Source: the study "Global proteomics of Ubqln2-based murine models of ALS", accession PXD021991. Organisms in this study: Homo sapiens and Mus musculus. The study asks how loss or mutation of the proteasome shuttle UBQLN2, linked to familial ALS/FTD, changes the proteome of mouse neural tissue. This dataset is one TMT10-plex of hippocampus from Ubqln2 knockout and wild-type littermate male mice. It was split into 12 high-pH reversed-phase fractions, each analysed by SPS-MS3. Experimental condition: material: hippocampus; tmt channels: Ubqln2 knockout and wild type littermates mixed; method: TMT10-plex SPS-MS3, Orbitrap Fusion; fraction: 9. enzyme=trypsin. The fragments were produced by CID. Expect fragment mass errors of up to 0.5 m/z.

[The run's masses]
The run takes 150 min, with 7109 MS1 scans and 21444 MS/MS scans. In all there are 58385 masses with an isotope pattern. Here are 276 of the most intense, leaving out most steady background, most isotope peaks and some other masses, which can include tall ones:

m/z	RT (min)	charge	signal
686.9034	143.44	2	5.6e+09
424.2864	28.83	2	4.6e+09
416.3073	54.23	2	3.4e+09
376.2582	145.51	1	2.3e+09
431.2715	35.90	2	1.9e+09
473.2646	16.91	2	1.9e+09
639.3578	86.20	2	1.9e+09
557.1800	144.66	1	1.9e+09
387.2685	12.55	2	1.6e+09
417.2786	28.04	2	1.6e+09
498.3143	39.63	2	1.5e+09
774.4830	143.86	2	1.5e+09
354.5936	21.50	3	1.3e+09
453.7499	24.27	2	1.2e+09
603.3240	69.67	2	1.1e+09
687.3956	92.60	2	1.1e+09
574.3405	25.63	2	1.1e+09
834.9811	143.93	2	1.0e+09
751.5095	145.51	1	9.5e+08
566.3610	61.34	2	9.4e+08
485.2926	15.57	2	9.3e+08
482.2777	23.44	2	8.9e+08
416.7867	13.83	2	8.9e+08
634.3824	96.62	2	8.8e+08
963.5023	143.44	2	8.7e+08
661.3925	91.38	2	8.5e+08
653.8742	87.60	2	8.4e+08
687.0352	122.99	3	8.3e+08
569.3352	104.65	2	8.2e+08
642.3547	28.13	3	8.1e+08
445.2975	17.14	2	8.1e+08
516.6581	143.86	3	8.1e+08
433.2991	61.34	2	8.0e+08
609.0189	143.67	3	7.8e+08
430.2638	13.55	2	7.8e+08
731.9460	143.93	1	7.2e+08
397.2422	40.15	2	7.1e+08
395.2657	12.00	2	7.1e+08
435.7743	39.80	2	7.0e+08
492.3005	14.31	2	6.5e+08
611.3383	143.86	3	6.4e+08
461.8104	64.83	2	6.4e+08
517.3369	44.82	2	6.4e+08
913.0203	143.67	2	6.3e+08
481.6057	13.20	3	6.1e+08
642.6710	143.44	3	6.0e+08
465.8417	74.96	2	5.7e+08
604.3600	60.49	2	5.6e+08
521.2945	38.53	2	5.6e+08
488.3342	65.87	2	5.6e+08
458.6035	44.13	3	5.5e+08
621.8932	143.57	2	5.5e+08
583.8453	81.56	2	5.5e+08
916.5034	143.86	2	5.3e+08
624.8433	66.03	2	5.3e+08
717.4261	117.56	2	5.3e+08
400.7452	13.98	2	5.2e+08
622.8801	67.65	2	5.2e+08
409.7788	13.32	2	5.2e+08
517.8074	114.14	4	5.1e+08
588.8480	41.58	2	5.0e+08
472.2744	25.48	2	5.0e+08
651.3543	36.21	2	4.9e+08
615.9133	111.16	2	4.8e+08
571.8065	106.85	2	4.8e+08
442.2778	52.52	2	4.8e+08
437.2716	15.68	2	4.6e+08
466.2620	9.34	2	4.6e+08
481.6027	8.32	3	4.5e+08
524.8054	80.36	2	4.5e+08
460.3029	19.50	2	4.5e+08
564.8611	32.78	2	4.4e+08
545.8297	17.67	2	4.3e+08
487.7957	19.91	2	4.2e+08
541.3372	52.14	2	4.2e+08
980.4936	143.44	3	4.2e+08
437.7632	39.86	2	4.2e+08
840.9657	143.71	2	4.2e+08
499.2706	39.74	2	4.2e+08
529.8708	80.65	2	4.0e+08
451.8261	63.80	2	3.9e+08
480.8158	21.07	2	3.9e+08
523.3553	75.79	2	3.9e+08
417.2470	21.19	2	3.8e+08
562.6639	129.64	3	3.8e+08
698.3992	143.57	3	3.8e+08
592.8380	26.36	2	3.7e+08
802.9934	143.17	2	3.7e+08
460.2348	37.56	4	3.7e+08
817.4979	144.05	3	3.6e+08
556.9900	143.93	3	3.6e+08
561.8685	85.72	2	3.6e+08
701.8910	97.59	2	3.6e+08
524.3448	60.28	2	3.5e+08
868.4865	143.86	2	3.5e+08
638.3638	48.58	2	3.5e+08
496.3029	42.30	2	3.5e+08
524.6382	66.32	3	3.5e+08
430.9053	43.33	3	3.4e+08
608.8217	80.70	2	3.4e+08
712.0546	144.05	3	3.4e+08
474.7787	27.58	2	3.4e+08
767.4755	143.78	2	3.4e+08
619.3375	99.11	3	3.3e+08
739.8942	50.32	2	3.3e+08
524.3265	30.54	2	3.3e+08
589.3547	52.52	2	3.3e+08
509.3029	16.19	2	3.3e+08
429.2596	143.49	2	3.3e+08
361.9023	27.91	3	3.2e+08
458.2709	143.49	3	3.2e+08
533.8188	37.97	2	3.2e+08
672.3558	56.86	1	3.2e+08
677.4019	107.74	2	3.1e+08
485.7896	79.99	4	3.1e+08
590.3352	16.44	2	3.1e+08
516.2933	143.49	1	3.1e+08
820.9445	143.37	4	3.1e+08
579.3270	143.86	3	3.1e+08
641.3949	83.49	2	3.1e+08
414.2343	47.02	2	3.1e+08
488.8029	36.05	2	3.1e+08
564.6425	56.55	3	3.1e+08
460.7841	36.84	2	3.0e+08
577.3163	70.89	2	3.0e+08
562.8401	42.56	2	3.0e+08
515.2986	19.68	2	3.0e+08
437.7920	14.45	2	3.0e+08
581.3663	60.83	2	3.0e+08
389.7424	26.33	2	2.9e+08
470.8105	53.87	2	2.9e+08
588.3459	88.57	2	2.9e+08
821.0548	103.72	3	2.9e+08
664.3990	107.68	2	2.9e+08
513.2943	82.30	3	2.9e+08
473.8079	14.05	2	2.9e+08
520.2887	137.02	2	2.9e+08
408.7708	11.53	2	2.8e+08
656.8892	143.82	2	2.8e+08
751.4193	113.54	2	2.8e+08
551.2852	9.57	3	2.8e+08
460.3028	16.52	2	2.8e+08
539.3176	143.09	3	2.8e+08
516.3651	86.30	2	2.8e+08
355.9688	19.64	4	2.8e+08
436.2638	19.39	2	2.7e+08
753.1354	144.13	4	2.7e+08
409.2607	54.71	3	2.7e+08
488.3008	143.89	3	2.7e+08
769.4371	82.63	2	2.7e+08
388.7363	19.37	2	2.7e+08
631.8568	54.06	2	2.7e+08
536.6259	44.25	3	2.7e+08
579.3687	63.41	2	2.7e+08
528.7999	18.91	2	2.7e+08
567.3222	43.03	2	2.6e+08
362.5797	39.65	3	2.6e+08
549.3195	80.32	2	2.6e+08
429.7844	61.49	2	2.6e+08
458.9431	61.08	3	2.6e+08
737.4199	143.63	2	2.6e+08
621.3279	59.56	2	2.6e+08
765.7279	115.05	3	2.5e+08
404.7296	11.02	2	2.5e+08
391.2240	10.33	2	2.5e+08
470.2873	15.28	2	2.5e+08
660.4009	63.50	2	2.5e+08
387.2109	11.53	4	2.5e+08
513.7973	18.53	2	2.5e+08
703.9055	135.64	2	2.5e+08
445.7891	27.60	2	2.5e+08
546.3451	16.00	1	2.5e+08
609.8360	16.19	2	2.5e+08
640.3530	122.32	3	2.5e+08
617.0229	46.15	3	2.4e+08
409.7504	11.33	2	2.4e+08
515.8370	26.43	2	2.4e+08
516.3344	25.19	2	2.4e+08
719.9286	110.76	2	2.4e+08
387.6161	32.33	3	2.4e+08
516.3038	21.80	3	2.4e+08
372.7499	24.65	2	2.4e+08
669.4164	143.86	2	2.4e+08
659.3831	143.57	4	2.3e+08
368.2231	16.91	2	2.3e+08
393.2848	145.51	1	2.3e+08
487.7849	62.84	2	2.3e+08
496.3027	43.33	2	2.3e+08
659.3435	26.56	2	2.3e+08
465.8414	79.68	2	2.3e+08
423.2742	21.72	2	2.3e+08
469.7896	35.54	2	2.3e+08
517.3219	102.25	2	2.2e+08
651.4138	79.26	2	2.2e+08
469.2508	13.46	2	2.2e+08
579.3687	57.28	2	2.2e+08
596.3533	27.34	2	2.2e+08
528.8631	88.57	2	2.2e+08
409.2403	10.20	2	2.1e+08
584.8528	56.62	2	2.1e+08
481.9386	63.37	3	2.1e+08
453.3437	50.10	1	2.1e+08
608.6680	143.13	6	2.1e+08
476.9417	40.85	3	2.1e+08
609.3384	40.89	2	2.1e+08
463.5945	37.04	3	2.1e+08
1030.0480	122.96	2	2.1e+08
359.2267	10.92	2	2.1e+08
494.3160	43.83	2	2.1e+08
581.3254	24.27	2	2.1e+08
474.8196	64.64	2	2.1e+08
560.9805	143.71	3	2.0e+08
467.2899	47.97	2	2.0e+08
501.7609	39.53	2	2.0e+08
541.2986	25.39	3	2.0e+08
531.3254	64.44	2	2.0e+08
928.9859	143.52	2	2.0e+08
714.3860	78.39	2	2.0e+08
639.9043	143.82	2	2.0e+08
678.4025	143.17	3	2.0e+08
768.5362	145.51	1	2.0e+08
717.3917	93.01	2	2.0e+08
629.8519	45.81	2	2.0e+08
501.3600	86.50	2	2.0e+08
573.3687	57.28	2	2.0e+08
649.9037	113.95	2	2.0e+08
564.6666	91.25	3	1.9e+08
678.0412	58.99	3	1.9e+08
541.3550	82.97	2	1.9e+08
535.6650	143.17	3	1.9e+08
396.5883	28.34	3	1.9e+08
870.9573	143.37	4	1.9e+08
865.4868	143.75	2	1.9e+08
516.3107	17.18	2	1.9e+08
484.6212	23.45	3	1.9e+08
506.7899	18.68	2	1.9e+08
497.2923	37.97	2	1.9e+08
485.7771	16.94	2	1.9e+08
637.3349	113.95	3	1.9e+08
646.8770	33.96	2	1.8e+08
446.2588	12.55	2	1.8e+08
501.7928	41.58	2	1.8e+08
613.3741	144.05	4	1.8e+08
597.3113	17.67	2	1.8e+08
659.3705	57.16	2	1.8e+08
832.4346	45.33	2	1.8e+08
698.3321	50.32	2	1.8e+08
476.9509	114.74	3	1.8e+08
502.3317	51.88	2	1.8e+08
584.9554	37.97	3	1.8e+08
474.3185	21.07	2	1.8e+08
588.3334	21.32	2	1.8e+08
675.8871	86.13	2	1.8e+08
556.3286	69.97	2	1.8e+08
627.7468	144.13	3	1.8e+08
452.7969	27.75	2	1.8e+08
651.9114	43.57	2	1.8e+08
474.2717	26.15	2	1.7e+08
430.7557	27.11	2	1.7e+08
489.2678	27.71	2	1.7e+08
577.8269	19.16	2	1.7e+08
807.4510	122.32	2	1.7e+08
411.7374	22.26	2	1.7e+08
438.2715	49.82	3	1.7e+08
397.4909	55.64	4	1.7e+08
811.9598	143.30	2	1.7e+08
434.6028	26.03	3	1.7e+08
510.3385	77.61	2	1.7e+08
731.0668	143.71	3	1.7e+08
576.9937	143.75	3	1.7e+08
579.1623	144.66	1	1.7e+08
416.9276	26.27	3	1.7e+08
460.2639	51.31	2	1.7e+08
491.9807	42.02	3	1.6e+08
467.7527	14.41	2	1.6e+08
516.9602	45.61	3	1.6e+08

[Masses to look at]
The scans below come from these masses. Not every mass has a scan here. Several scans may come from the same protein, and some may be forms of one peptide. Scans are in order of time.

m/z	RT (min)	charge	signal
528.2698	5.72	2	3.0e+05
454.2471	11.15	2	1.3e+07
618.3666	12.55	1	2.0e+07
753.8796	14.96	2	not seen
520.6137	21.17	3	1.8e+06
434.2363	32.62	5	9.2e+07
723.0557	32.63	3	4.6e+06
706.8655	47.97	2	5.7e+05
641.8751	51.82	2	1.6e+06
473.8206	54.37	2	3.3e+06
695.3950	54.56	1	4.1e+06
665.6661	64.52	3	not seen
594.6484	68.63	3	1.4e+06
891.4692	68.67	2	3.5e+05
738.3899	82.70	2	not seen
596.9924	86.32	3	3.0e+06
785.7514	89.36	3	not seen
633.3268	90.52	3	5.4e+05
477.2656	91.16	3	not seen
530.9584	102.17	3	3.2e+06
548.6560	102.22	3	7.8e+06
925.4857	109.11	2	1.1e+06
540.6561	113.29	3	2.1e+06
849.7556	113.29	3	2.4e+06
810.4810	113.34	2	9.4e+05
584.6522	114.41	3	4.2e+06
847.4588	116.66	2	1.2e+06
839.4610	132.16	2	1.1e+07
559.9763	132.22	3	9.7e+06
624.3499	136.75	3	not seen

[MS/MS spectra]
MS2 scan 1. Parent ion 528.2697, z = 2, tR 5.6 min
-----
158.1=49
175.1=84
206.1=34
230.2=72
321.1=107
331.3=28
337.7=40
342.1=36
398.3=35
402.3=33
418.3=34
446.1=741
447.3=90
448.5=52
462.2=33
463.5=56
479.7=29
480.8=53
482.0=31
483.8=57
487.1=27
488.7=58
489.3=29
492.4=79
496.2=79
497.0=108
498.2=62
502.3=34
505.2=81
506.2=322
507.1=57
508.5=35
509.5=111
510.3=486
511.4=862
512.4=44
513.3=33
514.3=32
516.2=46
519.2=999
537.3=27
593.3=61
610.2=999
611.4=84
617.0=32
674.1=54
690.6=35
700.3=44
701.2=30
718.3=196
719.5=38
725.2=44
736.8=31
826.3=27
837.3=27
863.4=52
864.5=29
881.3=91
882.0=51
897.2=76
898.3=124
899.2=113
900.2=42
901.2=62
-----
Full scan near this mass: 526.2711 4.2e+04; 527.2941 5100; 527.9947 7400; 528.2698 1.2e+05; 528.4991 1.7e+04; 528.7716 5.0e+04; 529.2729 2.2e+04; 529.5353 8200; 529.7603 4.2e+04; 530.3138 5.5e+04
Candidate: [TMT6plex]-TDNGTYR
Reliability: secure, 99%
Protein: Cell adhesion molecule 1 (Cadm1, Q8R5M8) (or a close relative)
Ion assignments:
- 158.1: y1-NH3
- 175.1: y1
- 321.1: y2-NH3
- 331.3: b1
- 418.3: a2
- 446.1: b2
- 447.3: b2+i
- 496.2: y4
- 519.2: prec-H2O^2
- 593.3: y5-NH3
- 610.2: y5
- 700.3: b5-H2O
- 718.3: b5
- 719.5: b5+i
- 725.2: y6
- 863.4: b6-H2O
- 881.3: b6

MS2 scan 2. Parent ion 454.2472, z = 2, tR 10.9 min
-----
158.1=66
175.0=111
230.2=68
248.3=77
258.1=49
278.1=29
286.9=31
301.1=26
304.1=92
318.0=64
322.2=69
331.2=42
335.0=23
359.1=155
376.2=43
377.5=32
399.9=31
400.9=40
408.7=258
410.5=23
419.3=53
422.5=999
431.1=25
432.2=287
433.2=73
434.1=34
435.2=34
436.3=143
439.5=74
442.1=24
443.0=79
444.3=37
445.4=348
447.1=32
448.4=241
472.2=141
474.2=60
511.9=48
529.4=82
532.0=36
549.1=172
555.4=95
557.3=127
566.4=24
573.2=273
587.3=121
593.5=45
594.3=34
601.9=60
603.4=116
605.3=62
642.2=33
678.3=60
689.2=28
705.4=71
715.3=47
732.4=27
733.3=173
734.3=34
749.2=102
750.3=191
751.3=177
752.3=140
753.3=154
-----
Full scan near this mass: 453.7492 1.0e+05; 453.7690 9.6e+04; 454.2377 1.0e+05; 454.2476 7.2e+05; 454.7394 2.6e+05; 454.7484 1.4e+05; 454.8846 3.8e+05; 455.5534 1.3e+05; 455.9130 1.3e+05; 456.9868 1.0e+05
Candidate: unassigned

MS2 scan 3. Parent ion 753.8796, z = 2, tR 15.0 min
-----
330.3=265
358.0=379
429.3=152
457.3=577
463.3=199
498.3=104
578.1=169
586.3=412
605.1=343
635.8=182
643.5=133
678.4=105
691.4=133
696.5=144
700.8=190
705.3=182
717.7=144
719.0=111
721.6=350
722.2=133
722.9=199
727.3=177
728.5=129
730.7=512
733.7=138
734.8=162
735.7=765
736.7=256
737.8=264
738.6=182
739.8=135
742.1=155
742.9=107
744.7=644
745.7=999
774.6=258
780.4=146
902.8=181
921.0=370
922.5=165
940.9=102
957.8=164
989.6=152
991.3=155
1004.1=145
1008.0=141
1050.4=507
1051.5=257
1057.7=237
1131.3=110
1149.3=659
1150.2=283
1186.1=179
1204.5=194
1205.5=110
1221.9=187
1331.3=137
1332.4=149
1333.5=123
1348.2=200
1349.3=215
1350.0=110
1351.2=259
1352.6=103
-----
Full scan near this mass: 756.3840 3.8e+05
Candidate: [TMT6plex]-QVQ[Deamidated]GMQSSQQR
Reliability: secure, 99%
Protein: V-type proton ATPase subunit G 2 (Atp6v1g2, Q9WTT4)
Ion assignments:
- 330.3: a1
- 358.0: b1
- 429.3: a2
- 457.3: b2
- 586.3: b3
- 605.1: y5
- 643.5: b4
- 744.7: prec-H2O^2
- 745.7: prec-NH3^2
- 921.0: y8
- 1050.4: y9
- 1051.5: y9+i
- 1149.3: y10
- 1150.2: y10+i
- 1204.5: b9
- 1205.5: b9+i
- 1332.4: b10
- 1333.5: b10+i

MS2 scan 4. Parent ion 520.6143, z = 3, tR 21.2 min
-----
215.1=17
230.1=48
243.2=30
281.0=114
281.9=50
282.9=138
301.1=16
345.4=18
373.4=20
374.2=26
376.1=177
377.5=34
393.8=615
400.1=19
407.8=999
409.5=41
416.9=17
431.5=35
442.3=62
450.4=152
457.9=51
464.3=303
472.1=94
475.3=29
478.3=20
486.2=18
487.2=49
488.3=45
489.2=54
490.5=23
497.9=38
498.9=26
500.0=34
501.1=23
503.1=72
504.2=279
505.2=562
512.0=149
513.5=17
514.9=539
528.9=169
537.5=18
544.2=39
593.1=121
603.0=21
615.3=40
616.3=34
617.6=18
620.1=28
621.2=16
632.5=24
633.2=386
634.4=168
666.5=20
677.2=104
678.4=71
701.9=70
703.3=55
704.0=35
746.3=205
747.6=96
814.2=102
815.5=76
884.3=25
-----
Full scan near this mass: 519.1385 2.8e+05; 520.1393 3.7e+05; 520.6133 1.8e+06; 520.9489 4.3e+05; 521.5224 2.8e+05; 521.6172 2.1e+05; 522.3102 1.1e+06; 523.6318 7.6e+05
Candidate: [TMT6plex]-ETC[Carbamidomethyl]GHLEQK[TMT6plex]
Reliability: secure, 99%
Protein: Ciliary rootlet coiled-coil protein 2 (Crocc2, F6XLV1)
Ion assignments:
- 376.1: y1
- 407.8: b5^2
- 464.3: b6^2
- 487.2: y2-NH3
- 504.2: y2
- 528.9: b7^2
- 615.3: y3-H2O
- 620.1: b3
- 633.2: y3
- 634.4: y3+i
- 677.2: b4
- 746.3: y4
- 814.2: b5

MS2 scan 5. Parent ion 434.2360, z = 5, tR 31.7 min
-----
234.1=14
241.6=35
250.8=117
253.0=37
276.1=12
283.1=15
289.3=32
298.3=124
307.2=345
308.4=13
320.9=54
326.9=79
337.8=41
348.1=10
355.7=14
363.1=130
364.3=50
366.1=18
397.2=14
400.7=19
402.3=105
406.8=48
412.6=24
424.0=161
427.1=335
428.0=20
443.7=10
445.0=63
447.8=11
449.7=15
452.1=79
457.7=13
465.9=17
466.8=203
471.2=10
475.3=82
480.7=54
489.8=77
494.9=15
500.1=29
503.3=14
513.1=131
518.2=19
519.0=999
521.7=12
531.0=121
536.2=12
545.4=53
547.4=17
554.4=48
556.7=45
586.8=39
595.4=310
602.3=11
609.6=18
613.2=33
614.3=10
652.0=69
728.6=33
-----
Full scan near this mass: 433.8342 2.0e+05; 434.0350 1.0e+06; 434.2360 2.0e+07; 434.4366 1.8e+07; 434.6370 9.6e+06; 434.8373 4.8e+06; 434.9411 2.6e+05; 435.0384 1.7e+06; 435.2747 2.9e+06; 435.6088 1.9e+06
Candidate: [TMT6plex]-SK[TMT6plex]EEQELHDIHSTR
Reliability: secure, 99%
Protein: Neuronal membrane glycoprotein M6-a (Gpm6a, P35802)
Ion assignments:
- 250.8: y4^2
- 307.2: y5^2
- 337.8: b2^2
- 363.1: y3
- 402.3: b3^2
- 466.8: b4^2
- 489.8: y8^2
- 500.1: y4
- 519.0: b9^3
- 531.0: b5^2
- 554.4: y9^2
- 595.4: b6^2
- 613.2: y5
- 614.3: y5+i
- 652.0: b7^2
- 728.6: y6

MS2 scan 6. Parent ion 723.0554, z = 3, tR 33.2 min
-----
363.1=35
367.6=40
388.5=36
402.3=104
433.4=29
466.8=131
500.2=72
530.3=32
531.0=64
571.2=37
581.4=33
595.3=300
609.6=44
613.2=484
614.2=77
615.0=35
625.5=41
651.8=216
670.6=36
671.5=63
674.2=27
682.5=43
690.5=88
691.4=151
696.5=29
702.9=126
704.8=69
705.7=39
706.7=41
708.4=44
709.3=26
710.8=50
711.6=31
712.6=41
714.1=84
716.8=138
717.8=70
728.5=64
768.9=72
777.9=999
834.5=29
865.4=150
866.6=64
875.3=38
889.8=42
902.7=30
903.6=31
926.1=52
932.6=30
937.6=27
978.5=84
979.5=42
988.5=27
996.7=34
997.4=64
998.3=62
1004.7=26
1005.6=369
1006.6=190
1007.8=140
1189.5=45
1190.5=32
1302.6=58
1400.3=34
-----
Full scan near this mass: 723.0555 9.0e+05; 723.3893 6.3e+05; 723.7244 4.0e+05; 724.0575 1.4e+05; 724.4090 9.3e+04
The same neutral mass as scan 5, in a different charge state, but 2 min later. Recurring here: scan 5's b3^2, b4^2, b6^2, b7^2, y3, y4, y5 and y6.
Candidate: [TMT6plex]-SK[TMT6plex]EEQELHDIHSTR
Reliability: secure, 99%
Protein: Neuronal membrane glycoprotein M6-a (Gpm6a, P35802)
Ion assignments:
- 363.1: y3
- 402.3: b3^2
- 433.4: y7^2
- 466.8: b4^2
- 500.2: y4
- 595.3: b6^2
- 613.2: y5
- 614.2: y5+i
- 651.8: b7^2
- 728.5: y6
- 777.9: b9^2
- 834.5: b10^2
- 865.4: y7
- 926.1: y13^2
- 932.6: b4
- 978.5: y8
- 979.5: y8+i
- 1189.5: b6
- 1190.5: b6+i
- 1302.6: b7

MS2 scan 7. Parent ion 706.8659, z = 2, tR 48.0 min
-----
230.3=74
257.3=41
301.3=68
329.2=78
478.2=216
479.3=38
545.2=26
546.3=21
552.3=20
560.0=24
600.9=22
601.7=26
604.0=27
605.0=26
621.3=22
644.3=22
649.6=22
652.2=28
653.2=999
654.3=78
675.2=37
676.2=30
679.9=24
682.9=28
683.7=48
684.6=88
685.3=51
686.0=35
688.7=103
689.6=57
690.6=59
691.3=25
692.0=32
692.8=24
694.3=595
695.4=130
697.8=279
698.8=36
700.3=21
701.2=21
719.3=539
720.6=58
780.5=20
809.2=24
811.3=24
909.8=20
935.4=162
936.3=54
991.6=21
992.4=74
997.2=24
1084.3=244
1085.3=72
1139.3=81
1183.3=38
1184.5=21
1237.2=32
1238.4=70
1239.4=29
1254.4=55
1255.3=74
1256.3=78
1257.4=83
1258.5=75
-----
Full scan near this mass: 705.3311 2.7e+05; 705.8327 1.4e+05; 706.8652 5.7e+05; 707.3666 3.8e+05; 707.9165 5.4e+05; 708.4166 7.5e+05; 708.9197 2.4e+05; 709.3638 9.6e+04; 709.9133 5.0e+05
Candidate: [TMT6plex]-VSSTDSEGFVR
Reliability: secure, 99%
Protein: Up-regulator of cell proliferation (Urgcp, Q5NCI0)
Ion assignments:
- 301.3: a1
- 329.2: b1
- 478.2: y4
- 479.3: y4+i
- 691.3: a5
- 694.3: y6
- 695.4: y6+i
- 697.8: prec-H2O^2
- 719.3: b5
- 809.2: y7
- 935.4: b7
- 936.3: b7+i
- 992.4: b8
- 1084.3: y10
- 1085.3: y10+i
- 1139.3: b9

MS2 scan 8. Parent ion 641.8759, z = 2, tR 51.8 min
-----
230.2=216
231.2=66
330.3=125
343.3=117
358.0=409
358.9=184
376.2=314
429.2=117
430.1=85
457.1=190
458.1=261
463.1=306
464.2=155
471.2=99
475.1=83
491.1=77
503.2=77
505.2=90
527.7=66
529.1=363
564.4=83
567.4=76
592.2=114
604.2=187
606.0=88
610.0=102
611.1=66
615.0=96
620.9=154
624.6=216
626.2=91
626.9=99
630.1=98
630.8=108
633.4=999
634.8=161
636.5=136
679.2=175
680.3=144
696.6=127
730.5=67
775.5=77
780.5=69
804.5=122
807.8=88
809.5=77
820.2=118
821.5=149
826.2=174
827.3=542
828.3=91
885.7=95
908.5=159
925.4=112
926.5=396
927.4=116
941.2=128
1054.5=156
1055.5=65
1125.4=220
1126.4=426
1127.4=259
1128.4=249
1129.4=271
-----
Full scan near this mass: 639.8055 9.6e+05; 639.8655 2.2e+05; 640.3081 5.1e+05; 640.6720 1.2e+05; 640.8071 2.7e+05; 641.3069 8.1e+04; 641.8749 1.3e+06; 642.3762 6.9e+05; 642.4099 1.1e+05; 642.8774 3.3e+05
Candidate: [TMT6plex]-QVFSESK[TMT6plex]
Reliability: secure, 98%
Protein: X-ray repair cross-complementing protein 5 (Xrcc5, P27641)
Ion assignments:
- 358.0: b1
- 376.2: y1
- 429.2: a2
- 457.1: b2
- 463.1: y2
- 592.2: y3
- 604.2: b3
- 679.2: y4
- 820.2: b5
- 826.2: y5
- 925.4: y6

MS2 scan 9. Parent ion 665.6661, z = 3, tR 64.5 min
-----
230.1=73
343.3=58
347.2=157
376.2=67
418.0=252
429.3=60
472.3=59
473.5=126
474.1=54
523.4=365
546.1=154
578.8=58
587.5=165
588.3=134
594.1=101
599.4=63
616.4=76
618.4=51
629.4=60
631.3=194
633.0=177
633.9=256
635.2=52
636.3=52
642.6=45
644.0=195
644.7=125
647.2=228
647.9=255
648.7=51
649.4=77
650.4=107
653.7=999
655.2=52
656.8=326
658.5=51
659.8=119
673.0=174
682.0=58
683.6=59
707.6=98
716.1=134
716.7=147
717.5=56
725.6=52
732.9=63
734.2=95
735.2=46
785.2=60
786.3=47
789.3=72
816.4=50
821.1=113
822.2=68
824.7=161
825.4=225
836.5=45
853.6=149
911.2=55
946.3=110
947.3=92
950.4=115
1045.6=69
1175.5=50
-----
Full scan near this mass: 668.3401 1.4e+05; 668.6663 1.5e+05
Candidate: [TMT6plex]-SFEGGDGAGPAMLATGTAR
Reliability: uncertain, 55%
Protein: Isoform 3 of Proline-rich AKT1 substrate 1 (AKT1S1, Q96B36-3, Homo sapiens), if the peptide is right
Ion assignments:
- 347.2: y3
- 523.4: y11^2
- 587.5: y13^2
- 644.7: y14^2 or b12-H2O^2
- 650.4: b4
- 653.7: b12^2
- 659.8: prec-H2O^3
- 824.7: b16^2
- 911.2: b18^2
- 950.4: b8
- 1045.6: y11
- 1175.5: b11

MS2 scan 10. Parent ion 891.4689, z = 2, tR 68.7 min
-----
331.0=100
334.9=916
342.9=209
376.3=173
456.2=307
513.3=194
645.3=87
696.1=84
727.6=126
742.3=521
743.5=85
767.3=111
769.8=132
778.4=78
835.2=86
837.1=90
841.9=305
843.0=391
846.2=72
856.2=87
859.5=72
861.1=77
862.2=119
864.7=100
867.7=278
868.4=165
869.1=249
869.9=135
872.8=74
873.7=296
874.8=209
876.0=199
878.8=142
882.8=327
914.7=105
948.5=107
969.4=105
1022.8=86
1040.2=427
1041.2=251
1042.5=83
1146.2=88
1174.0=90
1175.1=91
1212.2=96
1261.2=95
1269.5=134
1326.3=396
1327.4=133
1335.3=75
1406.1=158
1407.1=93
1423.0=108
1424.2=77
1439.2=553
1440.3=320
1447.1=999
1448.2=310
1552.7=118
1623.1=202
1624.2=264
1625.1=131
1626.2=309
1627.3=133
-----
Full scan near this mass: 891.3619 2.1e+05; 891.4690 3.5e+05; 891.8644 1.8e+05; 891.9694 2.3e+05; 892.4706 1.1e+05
Candidate: [TMT6plex]-IIGGGDTATC[Carbamidomethyl]C[Carbamidomethyl]AK[TMT6plex]
Reliability: secure, 99%
Protein: Phosphoglycerate kinase 1 (Pgk1, P09411) (or a close relative)
Ion assignments:
- 342.9: b1
- 376.3: y1
- 456.2: b2
- 513.3: b3
- 742.3: b6
- 743.5: b6+i
- 767.3: y4
- 868.4: y5
- 1040.2: y7
- 1041.2: y7+i
- 1212.2: y9
- 1269.5: y10
- 1326.3: y11
- 1327.4: y11+i
- 1335.3: b11
- 1439.2: y12
- 1440.3: y12+i

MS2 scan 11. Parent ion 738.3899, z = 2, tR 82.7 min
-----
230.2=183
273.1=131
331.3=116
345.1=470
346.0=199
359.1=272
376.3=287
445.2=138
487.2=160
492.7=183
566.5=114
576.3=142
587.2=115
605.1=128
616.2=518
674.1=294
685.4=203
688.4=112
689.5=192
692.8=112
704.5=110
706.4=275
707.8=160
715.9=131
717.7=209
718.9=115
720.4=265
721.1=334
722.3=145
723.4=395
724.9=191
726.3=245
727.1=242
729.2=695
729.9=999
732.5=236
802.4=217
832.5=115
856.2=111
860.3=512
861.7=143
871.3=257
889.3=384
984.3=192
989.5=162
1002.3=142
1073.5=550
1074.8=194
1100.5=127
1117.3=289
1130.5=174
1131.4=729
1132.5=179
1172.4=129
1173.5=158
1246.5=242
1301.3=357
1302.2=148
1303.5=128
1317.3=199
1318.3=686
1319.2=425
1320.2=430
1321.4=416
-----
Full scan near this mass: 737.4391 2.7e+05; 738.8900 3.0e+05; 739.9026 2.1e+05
Candidate: [TMT6plex]-EQEWSLAVER
Reliability: secure, 99%
Protein: Inositol polyphosphate 5-phosphatase OCRL (Ocrl, Q6NVF0)
Ion assignments:
- 359.1: b1
- 487.2: b2
- 587.2: y5
- 616.2: b3
- 729.2: prec-H2O^2
- 802.4: b4
- 860.3: y7
- 871.3: b5-H2O
- 889.3: b5
- 989.5: y8
- 1002.3: b6
- 1073.5: b7
- 1117.3: y9
- 1172.4: b8

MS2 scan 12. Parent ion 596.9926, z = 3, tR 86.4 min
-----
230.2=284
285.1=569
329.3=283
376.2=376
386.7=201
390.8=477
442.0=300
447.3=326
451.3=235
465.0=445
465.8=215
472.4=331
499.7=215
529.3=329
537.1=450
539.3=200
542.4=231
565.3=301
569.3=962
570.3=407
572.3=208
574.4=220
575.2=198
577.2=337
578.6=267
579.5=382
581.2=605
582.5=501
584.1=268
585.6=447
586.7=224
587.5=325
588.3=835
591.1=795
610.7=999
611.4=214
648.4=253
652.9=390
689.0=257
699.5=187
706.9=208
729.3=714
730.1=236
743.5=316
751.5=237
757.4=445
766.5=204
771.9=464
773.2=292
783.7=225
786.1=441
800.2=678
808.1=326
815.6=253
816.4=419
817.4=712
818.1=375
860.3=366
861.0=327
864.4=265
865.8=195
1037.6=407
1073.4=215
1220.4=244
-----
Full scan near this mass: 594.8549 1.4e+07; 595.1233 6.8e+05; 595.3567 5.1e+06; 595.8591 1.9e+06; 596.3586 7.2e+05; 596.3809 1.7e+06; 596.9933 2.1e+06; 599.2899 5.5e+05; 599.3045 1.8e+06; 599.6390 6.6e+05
Candidate: [TMT6plex]-MRPSVESGFPPVTR
Reliability: secure, 99%
Protein: SH3 and multiple ankyrin repeat domains protein 2 (Shank2, Q80Z38)
Ion assignments:
- 465.0: b6^2
- 472.4: y4
- 499.7: b7-H2O^2
- 537.1: b8^2
- 569.3: y5
- 570.3: y5+i
- 588.3: y11^2
- 591.1: prec-H2O^3
- 610.7: b9^2
- 757.4: b12^2
- 773.2: y7
- 800.2: b5
- 808.1: b13^2
- 860.3: y8
- 1073.4: b8
- 1220.4: b9

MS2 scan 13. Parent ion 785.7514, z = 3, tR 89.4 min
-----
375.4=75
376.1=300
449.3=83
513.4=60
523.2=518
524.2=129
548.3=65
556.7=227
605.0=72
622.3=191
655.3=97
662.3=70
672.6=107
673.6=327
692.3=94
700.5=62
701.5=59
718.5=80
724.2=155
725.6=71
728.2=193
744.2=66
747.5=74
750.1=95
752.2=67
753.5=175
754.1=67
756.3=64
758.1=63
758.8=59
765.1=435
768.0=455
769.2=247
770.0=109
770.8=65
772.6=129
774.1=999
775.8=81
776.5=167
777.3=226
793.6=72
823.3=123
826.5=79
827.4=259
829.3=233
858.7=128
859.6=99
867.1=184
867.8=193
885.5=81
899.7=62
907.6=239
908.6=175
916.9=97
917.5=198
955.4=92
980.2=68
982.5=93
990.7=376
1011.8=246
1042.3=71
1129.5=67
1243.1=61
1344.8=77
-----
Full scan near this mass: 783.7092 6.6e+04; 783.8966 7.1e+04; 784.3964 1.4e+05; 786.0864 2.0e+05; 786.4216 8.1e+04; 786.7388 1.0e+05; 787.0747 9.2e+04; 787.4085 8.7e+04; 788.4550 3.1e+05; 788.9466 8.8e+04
Candidate: [TMT6plex]-VNGEVVQSSNTNQM[Oxidation]VFK[TMT6plex]
Reliability: secure, 99%
Protein: Oxaloacetate tautomerase Fahd2a, mitochondrial (Fahd2a, Q3TC72) (or a close relative)
Ion assignments:
- 376.1: y1
- 449.3: y5^2
- 523.2: y2
- 524.2: y2+i
- 622.3: y3
- 672.6: b11^2
- 728.2: b5
- 765.1: y11^2
- 769.2: y4
- 827.4: b6
- 867.8: b14^2
- 916.9: b15^2
- 955.4: b7
- 990.7: b16^2
- 1042.3: b8
- 1129.5: b9
- 1344.8: b11

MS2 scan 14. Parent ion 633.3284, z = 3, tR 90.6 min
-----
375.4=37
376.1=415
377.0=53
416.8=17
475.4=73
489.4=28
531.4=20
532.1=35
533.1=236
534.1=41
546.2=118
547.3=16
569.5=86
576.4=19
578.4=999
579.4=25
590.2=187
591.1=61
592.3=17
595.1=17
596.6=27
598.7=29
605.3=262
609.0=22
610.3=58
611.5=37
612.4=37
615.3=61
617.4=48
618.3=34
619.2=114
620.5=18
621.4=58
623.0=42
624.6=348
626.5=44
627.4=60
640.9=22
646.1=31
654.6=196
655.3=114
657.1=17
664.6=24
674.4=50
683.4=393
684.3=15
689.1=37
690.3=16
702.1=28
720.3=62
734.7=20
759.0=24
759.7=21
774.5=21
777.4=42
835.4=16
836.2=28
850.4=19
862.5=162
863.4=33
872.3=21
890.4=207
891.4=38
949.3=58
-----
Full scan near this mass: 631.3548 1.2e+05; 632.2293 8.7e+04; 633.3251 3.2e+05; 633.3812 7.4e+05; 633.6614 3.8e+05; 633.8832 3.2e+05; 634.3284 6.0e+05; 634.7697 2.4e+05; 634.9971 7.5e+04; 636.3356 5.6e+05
Candidate: [TMT6plex]-GTGSSSSGVLM[Oxidation]VGPNFR
Reliability: probable, 90%
Protein: Casein kinase I isoform gamma-3 (Csnk1g3, Q8C4X2)
Ion assignments:
- 532.1: b4
- 533.1: y4
- 534.1: y4+i
- 590.2: y5
- 591.1: y5+i
- 605.3: b11^2
- 619.2: b5
- 654.6: b12^2
- 683.4: b13^2
- 689.1: y6
- 690.3: y6+i
- 836.2: y7
- 862.5: b16^2

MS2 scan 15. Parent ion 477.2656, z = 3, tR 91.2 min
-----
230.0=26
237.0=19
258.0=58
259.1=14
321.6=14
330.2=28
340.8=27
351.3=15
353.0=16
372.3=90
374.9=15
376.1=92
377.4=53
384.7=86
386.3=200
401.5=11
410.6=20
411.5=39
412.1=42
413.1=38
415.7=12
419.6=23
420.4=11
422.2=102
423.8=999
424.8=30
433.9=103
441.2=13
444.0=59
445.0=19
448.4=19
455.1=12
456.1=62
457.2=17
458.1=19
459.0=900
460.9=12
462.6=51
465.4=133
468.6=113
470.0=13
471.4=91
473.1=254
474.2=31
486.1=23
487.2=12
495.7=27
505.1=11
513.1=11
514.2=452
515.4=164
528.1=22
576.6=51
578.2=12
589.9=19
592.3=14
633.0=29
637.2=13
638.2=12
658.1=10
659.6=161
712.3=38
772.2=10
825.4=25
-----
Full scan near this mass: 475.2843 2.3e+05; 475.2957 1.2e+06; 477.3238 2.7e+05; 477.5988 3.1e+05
Candidate: [TMT6plex]-FHPC[Carbamidomethyl]WPK[TMT6plex]
Reliability: secure, 98%
Protein: Ectonucleoside triphosphate diphosphohydrolase 2 (Entpd2, O55026)
Ion assignments:
- 330.2: y3^2
- 376.1: y1
- 386.3: b4^2
- 456.1: y2-NH3
- 457.2: y2-NH3+i
- 459.0: y5^2
- 471.4: prec-H2O^3
- 473.1: y2
- 474.2: y2+i
- 514.2: b2
- 515.4: b2+i

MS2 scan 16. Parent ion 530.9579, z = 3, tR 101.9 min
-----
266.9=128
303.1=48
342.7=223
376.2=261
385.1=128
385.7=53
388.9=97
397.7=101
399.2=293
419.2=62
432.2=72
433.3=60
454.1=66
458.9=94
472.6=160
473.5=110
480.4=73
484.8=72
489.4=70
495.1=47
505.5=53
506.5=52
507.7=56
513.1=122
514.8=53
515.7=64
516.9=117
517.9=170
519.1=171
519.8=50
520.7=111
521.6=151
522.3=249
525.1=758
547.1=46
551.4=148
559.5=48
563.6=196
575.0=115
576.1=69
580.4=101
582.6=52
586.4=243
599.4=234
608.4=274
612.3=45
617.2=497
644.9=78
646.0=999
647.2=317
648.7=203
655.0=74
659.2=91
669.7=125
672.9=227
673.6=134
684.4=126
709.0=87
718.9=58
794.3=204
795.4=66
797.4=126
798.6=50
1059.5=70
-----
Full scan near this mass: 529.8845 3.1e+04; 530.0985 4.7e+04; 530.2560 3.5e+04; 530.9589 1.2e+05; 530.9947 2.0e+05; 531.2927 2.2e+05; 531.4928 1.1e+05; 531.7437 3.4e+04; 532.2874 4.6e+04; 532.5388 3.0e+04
Candidate: [TMT6plex]-HVFAIFNTEQR
Reliability: uncertain, 50%
Could also be: [TMT6plex]-HVFALFNTEQR [uncertain, 50%]
Mass alone cannot separate the I and L versions.
Protein: Dynamin-3 (Dnm3, Q8BZ98) (or a close relative)
Ion assignments (best match):
- 303.1: y2
- 342.7: b4^2
- 397.7: y6^2
- 399.2: b5^2
- 432.2: y3
- 454.1: y7^2
- 472.6: b6^2
- 525.1: prec-H2O^3
- 563.6: y9^2
- 580.4: b8^2
- 644.9: b9^2
- 684.4: b4
- 709.0: b10^2
- 794.3: y6
- 795.4: y6+i
- 797.4: b5
- 798.6: b5+i

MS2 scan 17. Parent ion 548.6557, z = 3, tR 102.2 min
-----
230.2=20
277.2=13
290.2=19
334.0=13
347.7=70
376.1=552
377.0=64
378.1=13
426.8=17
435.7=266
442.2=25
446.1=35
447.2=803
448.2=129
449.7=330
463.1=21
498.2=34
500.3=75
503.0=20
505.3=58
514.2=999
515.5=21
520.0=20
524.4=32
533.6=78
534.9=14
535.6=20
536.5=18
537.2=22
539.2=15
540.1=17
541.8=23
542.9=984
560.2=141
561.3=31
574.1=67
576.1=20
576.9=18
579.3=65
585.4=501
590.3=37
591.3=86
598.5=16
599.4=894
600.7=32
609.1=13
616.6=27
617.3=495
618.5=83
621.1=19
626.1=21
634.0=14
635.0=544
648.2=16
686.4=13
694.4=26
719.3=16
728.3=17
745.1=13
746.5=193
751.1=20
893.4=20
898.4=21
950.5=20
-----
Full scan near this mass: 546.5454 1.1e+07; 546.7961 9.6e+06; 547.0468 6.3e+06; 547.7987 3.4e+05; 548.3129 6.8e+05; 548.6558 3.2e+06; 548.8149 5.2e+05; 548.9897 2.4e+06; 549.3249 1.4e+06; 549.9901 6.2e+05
Candidate: [TMT6plex]-IVHDGFEGLAK[TMT6plex]
Reliability: secure, 99%
Protein: ATP-dependent 6-phosphofructokinase, liver type (Pfkl, P12382)
Ion assignments:
- 347.7: b4^2
- 376.1: y1
- 377.0: y1+i
- 442.2: b2
- 447.2: y2
- 448.2: y2+i
- 449.7: b6^2
- 514.2: b7^2
- 560.2: y3
- 579.3: b3
- 590.3: b9-H2O^2
- 599.4: b9^2
- 617.3: y4
- 618.5: y4+i
- 635.0: b10^2
- 694.4: b4
- 746.5: y5
- 893.4: y6
- 898.4: b6

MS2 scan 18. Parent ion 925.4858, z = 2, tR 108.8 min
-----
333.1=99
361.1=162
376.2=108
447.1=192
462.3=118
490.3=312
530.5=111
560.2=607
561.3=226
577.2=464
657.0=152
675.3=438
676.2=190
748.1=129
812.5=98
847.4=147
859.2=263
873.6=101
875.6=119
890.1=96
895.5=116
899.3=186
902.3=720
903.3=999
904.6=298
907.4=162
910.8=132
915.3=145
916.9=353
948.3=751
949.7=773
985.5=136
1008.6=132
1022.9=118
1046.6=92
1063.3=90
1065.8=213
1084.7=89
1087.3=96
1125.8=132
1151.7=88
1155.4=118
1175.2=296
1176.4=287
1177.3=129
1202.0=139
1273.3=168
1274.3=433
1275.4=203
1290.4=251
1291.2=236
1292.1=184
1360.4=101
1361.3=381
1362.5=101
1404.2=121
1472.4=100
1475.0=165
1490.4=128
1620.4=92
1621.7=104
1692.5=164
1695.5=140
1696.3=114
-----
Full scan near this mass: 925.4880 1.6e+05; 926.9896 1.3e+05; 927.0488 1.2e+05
Candidate: [TMT6plex]-MESPIDSADDLAK[TMT6plex]
Reliability: secure, 99%
Protein: Glutamate receptor ionotropic, kainate 1 (Grik1, Q60934) (or a close relative)
Ion assignments:
- 333.1: a1
- 361.1: b1
- 376.2: y1
- 447.1: y2
- 462.3: a2
- 490.3: b2
- 560.2: y3
- 561.3: y3+i
- 577.2: b3
- 675.3: y4
- 676.2: y4+i
- 902.3: b6
- 948.3: y7
- 1063.3: y8
- 1175.2: b9
- 1290.4: b10
- 1291.2: b10+i
- 1360.4: y11

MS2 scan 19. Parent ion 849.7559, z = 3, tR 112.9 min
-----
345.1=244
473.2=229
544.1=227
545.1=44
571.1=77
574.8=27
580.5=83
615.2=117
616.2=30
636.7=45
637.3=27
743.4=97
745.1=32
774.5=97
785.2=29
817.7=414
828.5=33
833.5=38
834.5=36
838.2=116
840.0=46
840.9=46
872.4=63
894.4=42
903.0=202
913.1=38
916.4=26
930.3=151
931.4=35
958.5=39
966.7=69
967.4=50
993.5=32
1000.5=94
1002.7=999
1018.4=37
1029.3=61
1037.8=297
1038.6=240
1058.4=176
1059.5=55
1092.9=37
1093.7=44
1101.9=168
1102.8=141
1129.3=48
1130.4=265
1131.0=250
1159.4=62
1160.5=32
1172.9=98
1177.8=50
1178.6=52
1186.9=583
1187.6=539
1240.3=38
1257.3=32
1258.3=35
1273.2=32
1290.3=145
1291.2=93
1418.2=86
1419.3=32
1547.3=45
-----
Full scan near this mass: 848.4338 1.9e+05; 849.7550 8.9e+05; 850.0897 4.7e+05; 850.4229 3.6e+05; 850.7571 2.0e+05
Candidate: [TMT6plex]-EQAQMLQTMQEQEQAAQGLR
Reliability: secure, 99%
Protein: Nuclear mitotic apparatus protein 1 (Numa1, E9Q7G0)
Ion assignments:
- 345.1: y3
- 473.2: y4
- 544.1: y5
- 545.1: y5+i
- 615.2: y6
- 616.2: y6+i
- 743.4: y7
- 774.5: b11^2
- 838.2: b12^2
- 872.4: y8
- 903.0: b13^2
- 930.3: b6
- 993.5: b15-H2O^2
- 1000.5: y9
- 1002.7: b15^2
- 1037.8: b16^2
- 1058.4: b7
- 1059.5: b7+i
- 1092.9: b17-H2O^2
- 1101.9: b17^2
- 1129.3: y10
- 1130.4: b18^2
- 1159.4: b8
- 1160.5: b8+i
- 1186.9: b19^2
- 1290.3: b9
- 1291.2: b9+i

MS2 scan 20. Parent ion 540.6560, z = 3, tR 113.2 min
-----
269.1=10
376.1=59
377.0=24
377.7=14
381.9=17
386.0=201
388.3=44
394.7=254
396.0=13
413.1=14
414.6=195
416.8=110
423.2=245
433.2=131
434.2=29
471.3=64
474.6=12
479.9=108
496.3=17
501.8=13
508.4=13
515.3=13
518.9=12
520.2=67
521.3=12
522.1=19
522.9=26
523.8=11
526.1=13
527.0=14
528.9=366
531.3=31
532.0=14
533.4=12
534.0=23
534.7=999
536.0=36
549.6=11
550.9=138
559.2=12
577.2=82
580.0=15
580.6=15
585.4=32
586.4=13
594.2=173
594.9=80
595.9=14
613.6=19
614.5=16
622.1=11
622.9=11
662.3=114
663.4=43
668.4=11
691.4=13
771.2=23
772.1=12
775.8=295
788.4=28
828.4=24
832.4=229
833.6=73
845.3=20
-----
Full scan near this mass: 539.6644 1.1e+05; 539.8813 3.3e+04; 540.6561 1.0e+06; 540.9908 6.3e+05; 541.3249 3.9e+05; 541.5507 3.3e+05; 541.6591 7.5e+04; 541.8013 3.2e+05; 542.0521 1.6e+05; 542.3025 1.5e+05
Candidate: [TMT6plex]-FTAIIGPNGSGK[TMT6plex]
Reliability: secure, 99%
Protein: Structural maintenance of chromosomes protein 1A (Smc1a, Q9CU62)
Ion assignments:
- 376.1: y1
- 394.7: y6^2
- 414.6: y7-NH3^2 or y7-H2O^2
- 416.8: b6^2
- 423.2: y7^2
- 433.2: y2
- 434.2: y2+i
- 479.9: y8^2
- 520.2: y3
- 521.3: y3+i
- 531.3: b3-H2O
- 534.7: prec-H2O^3
- 550.9: b9^2
- 577.2: y4
- 594.2: b10^2
- 662.3: b4
- 663.4: b4+i
- 788.4: y6
- 832.4: b6
- 833.6: b6+i

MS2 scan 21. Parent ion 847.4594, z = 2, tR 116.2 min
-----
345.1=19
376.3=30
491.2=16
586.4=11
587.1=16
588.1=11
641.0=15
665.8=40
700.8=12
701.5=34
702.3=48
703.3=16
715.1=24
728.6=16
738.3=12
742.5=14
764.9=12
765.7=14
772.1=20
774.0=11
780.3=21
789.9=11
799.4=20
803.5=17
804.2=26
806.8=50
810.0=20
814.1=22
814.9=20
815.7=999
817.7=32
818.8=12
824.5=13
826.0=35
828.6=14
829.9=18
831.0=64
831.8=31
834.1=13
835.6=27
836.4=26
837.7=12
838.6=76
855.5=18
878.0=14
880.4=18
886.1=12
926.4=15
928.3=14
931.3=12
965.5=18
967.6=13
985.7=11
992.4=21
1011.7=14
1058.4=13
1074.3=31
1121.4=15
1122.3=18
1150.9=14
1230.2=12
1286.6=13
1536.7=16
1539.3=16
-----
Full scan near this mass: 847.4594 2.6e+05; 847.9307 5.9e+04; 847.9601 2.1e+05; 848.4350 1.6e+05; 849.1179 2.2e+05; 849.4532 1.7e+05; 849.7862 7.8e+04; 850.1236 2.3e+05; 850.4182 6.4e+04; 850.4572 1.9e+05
Candidate: [TMT6plex]-DLEDEVQM[Oxidation]LK[TMT6plex]
Reliability: probable, 90%
Protein: ERC protein 2 (Erc2, Q6PH08)
Ion assignments:
- 376.3: y1
- 702.3: b4
- 703.3: b4+i
- 838.6: prec-H2O^2
- 992.4: y6

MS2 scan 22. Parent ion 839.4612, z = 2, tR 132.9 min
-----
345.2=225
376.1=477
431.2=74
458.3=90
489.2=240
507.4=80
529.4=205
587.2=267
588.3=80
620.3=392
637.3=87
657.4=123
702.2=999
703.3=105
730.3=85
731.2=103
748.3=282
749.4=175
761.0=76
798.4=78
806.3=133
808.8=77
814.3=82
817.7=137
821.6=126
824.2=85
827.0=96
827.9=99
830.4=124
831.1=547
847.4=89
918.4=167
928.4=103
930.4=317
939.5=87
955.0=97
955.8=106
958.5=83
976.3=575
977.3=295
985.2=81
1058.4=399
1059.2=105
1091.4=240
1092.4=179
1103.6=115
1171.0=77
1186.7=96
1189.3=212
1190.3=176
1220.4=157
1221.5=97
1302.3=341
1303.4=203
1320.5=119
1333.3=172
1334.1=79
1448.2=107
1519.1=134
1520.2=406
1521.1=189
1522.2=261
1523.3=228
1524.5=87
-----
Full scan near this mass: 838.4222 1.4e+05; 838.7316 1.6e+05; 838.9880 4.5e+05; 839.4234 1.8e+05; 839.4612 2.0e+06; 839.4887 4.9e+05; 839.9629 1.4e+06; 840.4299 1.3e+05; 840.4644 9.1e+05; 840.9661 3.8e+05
Relative to scan 21, the neutral mass is about 16.00 Da lighter. Shared peaks include scan 21's b4 and y1. Moved by the same mass: scan 21's y6 to 976.3.
Candidate: [TMT6plex]-DLEDEVQMLK[TMT6plex]
Reliability: secure, 99%
Protein: ERC protein 2 (Erc2, Q6PH08)
Ion assignments:
- 345.2: b1
- 376.1: y1
- 458.3: b2
- 489.2: y2
- 587.2: b3
- 588.3: b3+i
- 620.3: y3
- 702.2: b4
- 703.3: b4+i
- 730.3: y4-H2O
- 748.3: y4
- 749.4: y4+i
- 847.4: y5
- 930.4: b6
- 958.5: y6-H2O
- 976.3: y6
- 977.3: y6+i
- 1058.4: b7
- 1059.2: b7+i
- 1091.4: y7
- 1092.4: y7+i
- 1189.3: b8
- 1190.3: b8+i
- 1220.4: y8
- 1221.5: y8+i
- 1302.3: b9
- 1303.4: b9+i

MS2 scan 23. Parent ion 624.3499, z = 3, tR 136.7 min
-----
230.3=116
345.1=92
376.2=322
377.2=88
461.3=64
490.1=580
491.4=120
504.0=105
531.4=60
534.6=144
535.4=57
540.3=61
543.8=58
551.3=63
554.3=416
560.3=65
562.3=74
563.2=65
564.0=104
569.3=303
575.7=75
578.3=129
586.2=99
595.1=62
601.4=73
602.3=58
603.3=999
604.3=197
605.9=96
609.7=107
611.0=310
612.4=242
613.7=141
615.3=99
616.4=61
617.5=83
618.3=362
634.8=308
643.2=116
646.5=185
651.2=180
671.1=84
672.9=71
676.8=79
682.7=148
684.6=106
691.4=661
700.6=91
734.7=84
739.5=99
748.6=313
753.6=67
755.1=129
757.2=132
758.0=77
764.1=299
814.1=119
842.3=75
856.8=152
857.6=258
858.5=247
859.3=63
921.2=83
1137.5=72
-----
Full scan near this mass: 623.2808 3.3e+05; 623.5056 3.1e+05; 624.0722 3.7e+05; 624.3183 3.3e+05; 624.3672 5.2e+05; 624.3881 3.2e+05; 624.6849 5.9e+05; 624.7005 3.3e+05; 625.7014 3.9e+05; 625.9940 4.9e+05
Candidate: [TMT6plex]-NLVDSYM[Oxidation]SIINK[TMT6plex]
Reliability: secure, 99%
Protein: Dynamin-3 (Dnm3, Q8BZ98)
Ion assignments:
- 376.2: y1
- 377.2: y1+i
- 461.3: b6^2
- 490.1: y2
- 534.6: b7^2
- 569.3: b8-H2O^2
- 578.3: b8^2
- 586.2: y3-NH3
- 603.3: y3
- 604.3: y3+i
- 618.3: prec-H2O^3
- 634.8: b9^2
- 691.4: b10^2
- 739.5: b11-H2O^2
- 748.6: b11^2
- 921.2: b6
- 1137.5: b8-H2O

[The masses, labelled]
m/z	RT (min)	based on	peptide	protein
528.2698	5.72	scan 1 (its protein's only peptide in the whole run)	[TMT6plex]-TDNGTYR	Cadm1 (or a close relative) (rests on one peptide)
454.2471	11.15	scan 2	not assigned	-
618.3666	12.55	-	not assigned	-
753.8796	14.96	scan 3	[TMT6plex]-QVQ[Deamidated]GMQSSQQR	Atp6v1g2
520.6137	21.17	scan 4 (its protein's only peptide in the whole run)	[TMT6plex]-ETC[Carbamidomethyl]GHLEQK[TMT6plex]	Crocc2 (rests on one peptide)
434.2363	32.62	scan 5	[TMT6plex]-SK[TMT6plex]EEQELHDIHSTR	Gpm6a
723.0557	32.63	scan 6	[TMT6plex]-SK[TMT6plex]EEQELHDIHSTR	Gpm6a
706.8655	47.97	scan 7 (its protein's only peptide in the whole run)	[TMT6plex]-VSSTDSEGFVR	Urgcp (rests on one peptide)
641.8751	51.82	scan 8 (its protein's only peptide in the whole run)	[TMT6plex]-QVFSESK[TMT6plex]	Xrcc5 (rests on one peptide)
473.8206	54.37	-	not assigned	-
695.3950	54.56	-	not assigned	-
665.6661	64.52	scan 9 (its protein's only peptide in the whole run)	[TMT6plex]-SFEGGDGAGPAMLATGTAR (uncertain)	AKT1S1, if the peptide is right (rests on one peptide)
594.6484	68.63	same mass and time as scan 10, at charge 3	[TMT6plex]-IIGGGDTATC[Carbamidomethyl]C[Carbamidomethyl]AK[TMT6plex]	Pgk1 (or a close relative)
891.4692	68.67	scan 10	[TMT6plex]-IIGGGDTATC[Carbamidomethyl]C[Carbamidomethyl]AK[TMT6plex]	Pgk1 (or a close relative)
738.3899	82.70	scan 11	[TMT6plex]-EQEWSLAVER	Ocrl
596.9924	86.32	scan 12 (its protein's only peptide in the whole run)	[TMT6plex]-MRPSVESGFPPVTR	Shank2 (rests on one peptide)
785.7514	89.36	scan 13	[TMT6plex]-VNGEVVQSSNTNQM[Oxidation]VFK[TMT6plex]	Fahd2a (or a close relative)
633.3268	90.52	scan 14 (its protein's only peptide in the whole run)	[TMT6plex]-GTGSSSSGVLM[Oxidation]VGPNFR	Csnk1g3 (rests on one peptide)
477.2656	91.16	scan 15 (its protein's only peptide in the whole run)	[TMT6plex]-FHPC[Carbamidomethyl]WPK[TMT6plex]	Entpd2 (rests on one peptide)
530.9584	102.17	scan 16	[TMT6plex]-HVFAIFNTEQR (I or L uncertain)	Dnm3 (or a close relative)
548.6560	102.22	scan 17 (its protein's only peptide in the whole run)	[TMT6plex]-IVHDGFEGLAK[TMT6plex]	Pfkl (rests on one peptide)
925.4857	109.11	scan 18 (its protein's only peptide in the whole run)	[TMT6plex]-MESPIDSADDLAK[TMT6plex]	Grik1 (or a close relative) (rests on one peptide)
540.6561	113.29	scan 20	[TMT6plex]-FTAIIGPNGSGK[TMT6plex]	Smc1a
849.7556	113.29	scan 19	[TMT6plex]-EQAQMLQTMQEQEQAAQGLR	Numa1
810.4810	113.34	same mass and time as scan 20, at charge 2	[TMT6plex]-FTAIIGPNGSGK[TMT6plex]	Smc1a
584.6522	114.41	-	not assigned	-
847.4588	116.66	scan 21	[TMT6plex]-DLEDEVQM[Oxidation]LK[TMT6plex]	Erc2
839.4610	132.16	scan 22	[TMT6plex]-DLEDEVQMLK[TMT6plex]	Erc2
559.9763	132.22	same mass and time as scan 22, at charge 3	[TMT6plex]-DLEDEVQMLK[TMT6plex]	Erc2
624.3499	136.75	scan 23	[TMT6plex]-NLVDSYM[Oxidation]SIINK[TMT6plex]	Dnm3

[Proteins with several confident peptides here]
- Scans 16 and 23: 2 peptides of Dynamin-3 (Dnm3, Q8BZ98). These scans cover residues 580-590 and 658-669 of its 863 residues. 1 of the peptides could also come from a close relative.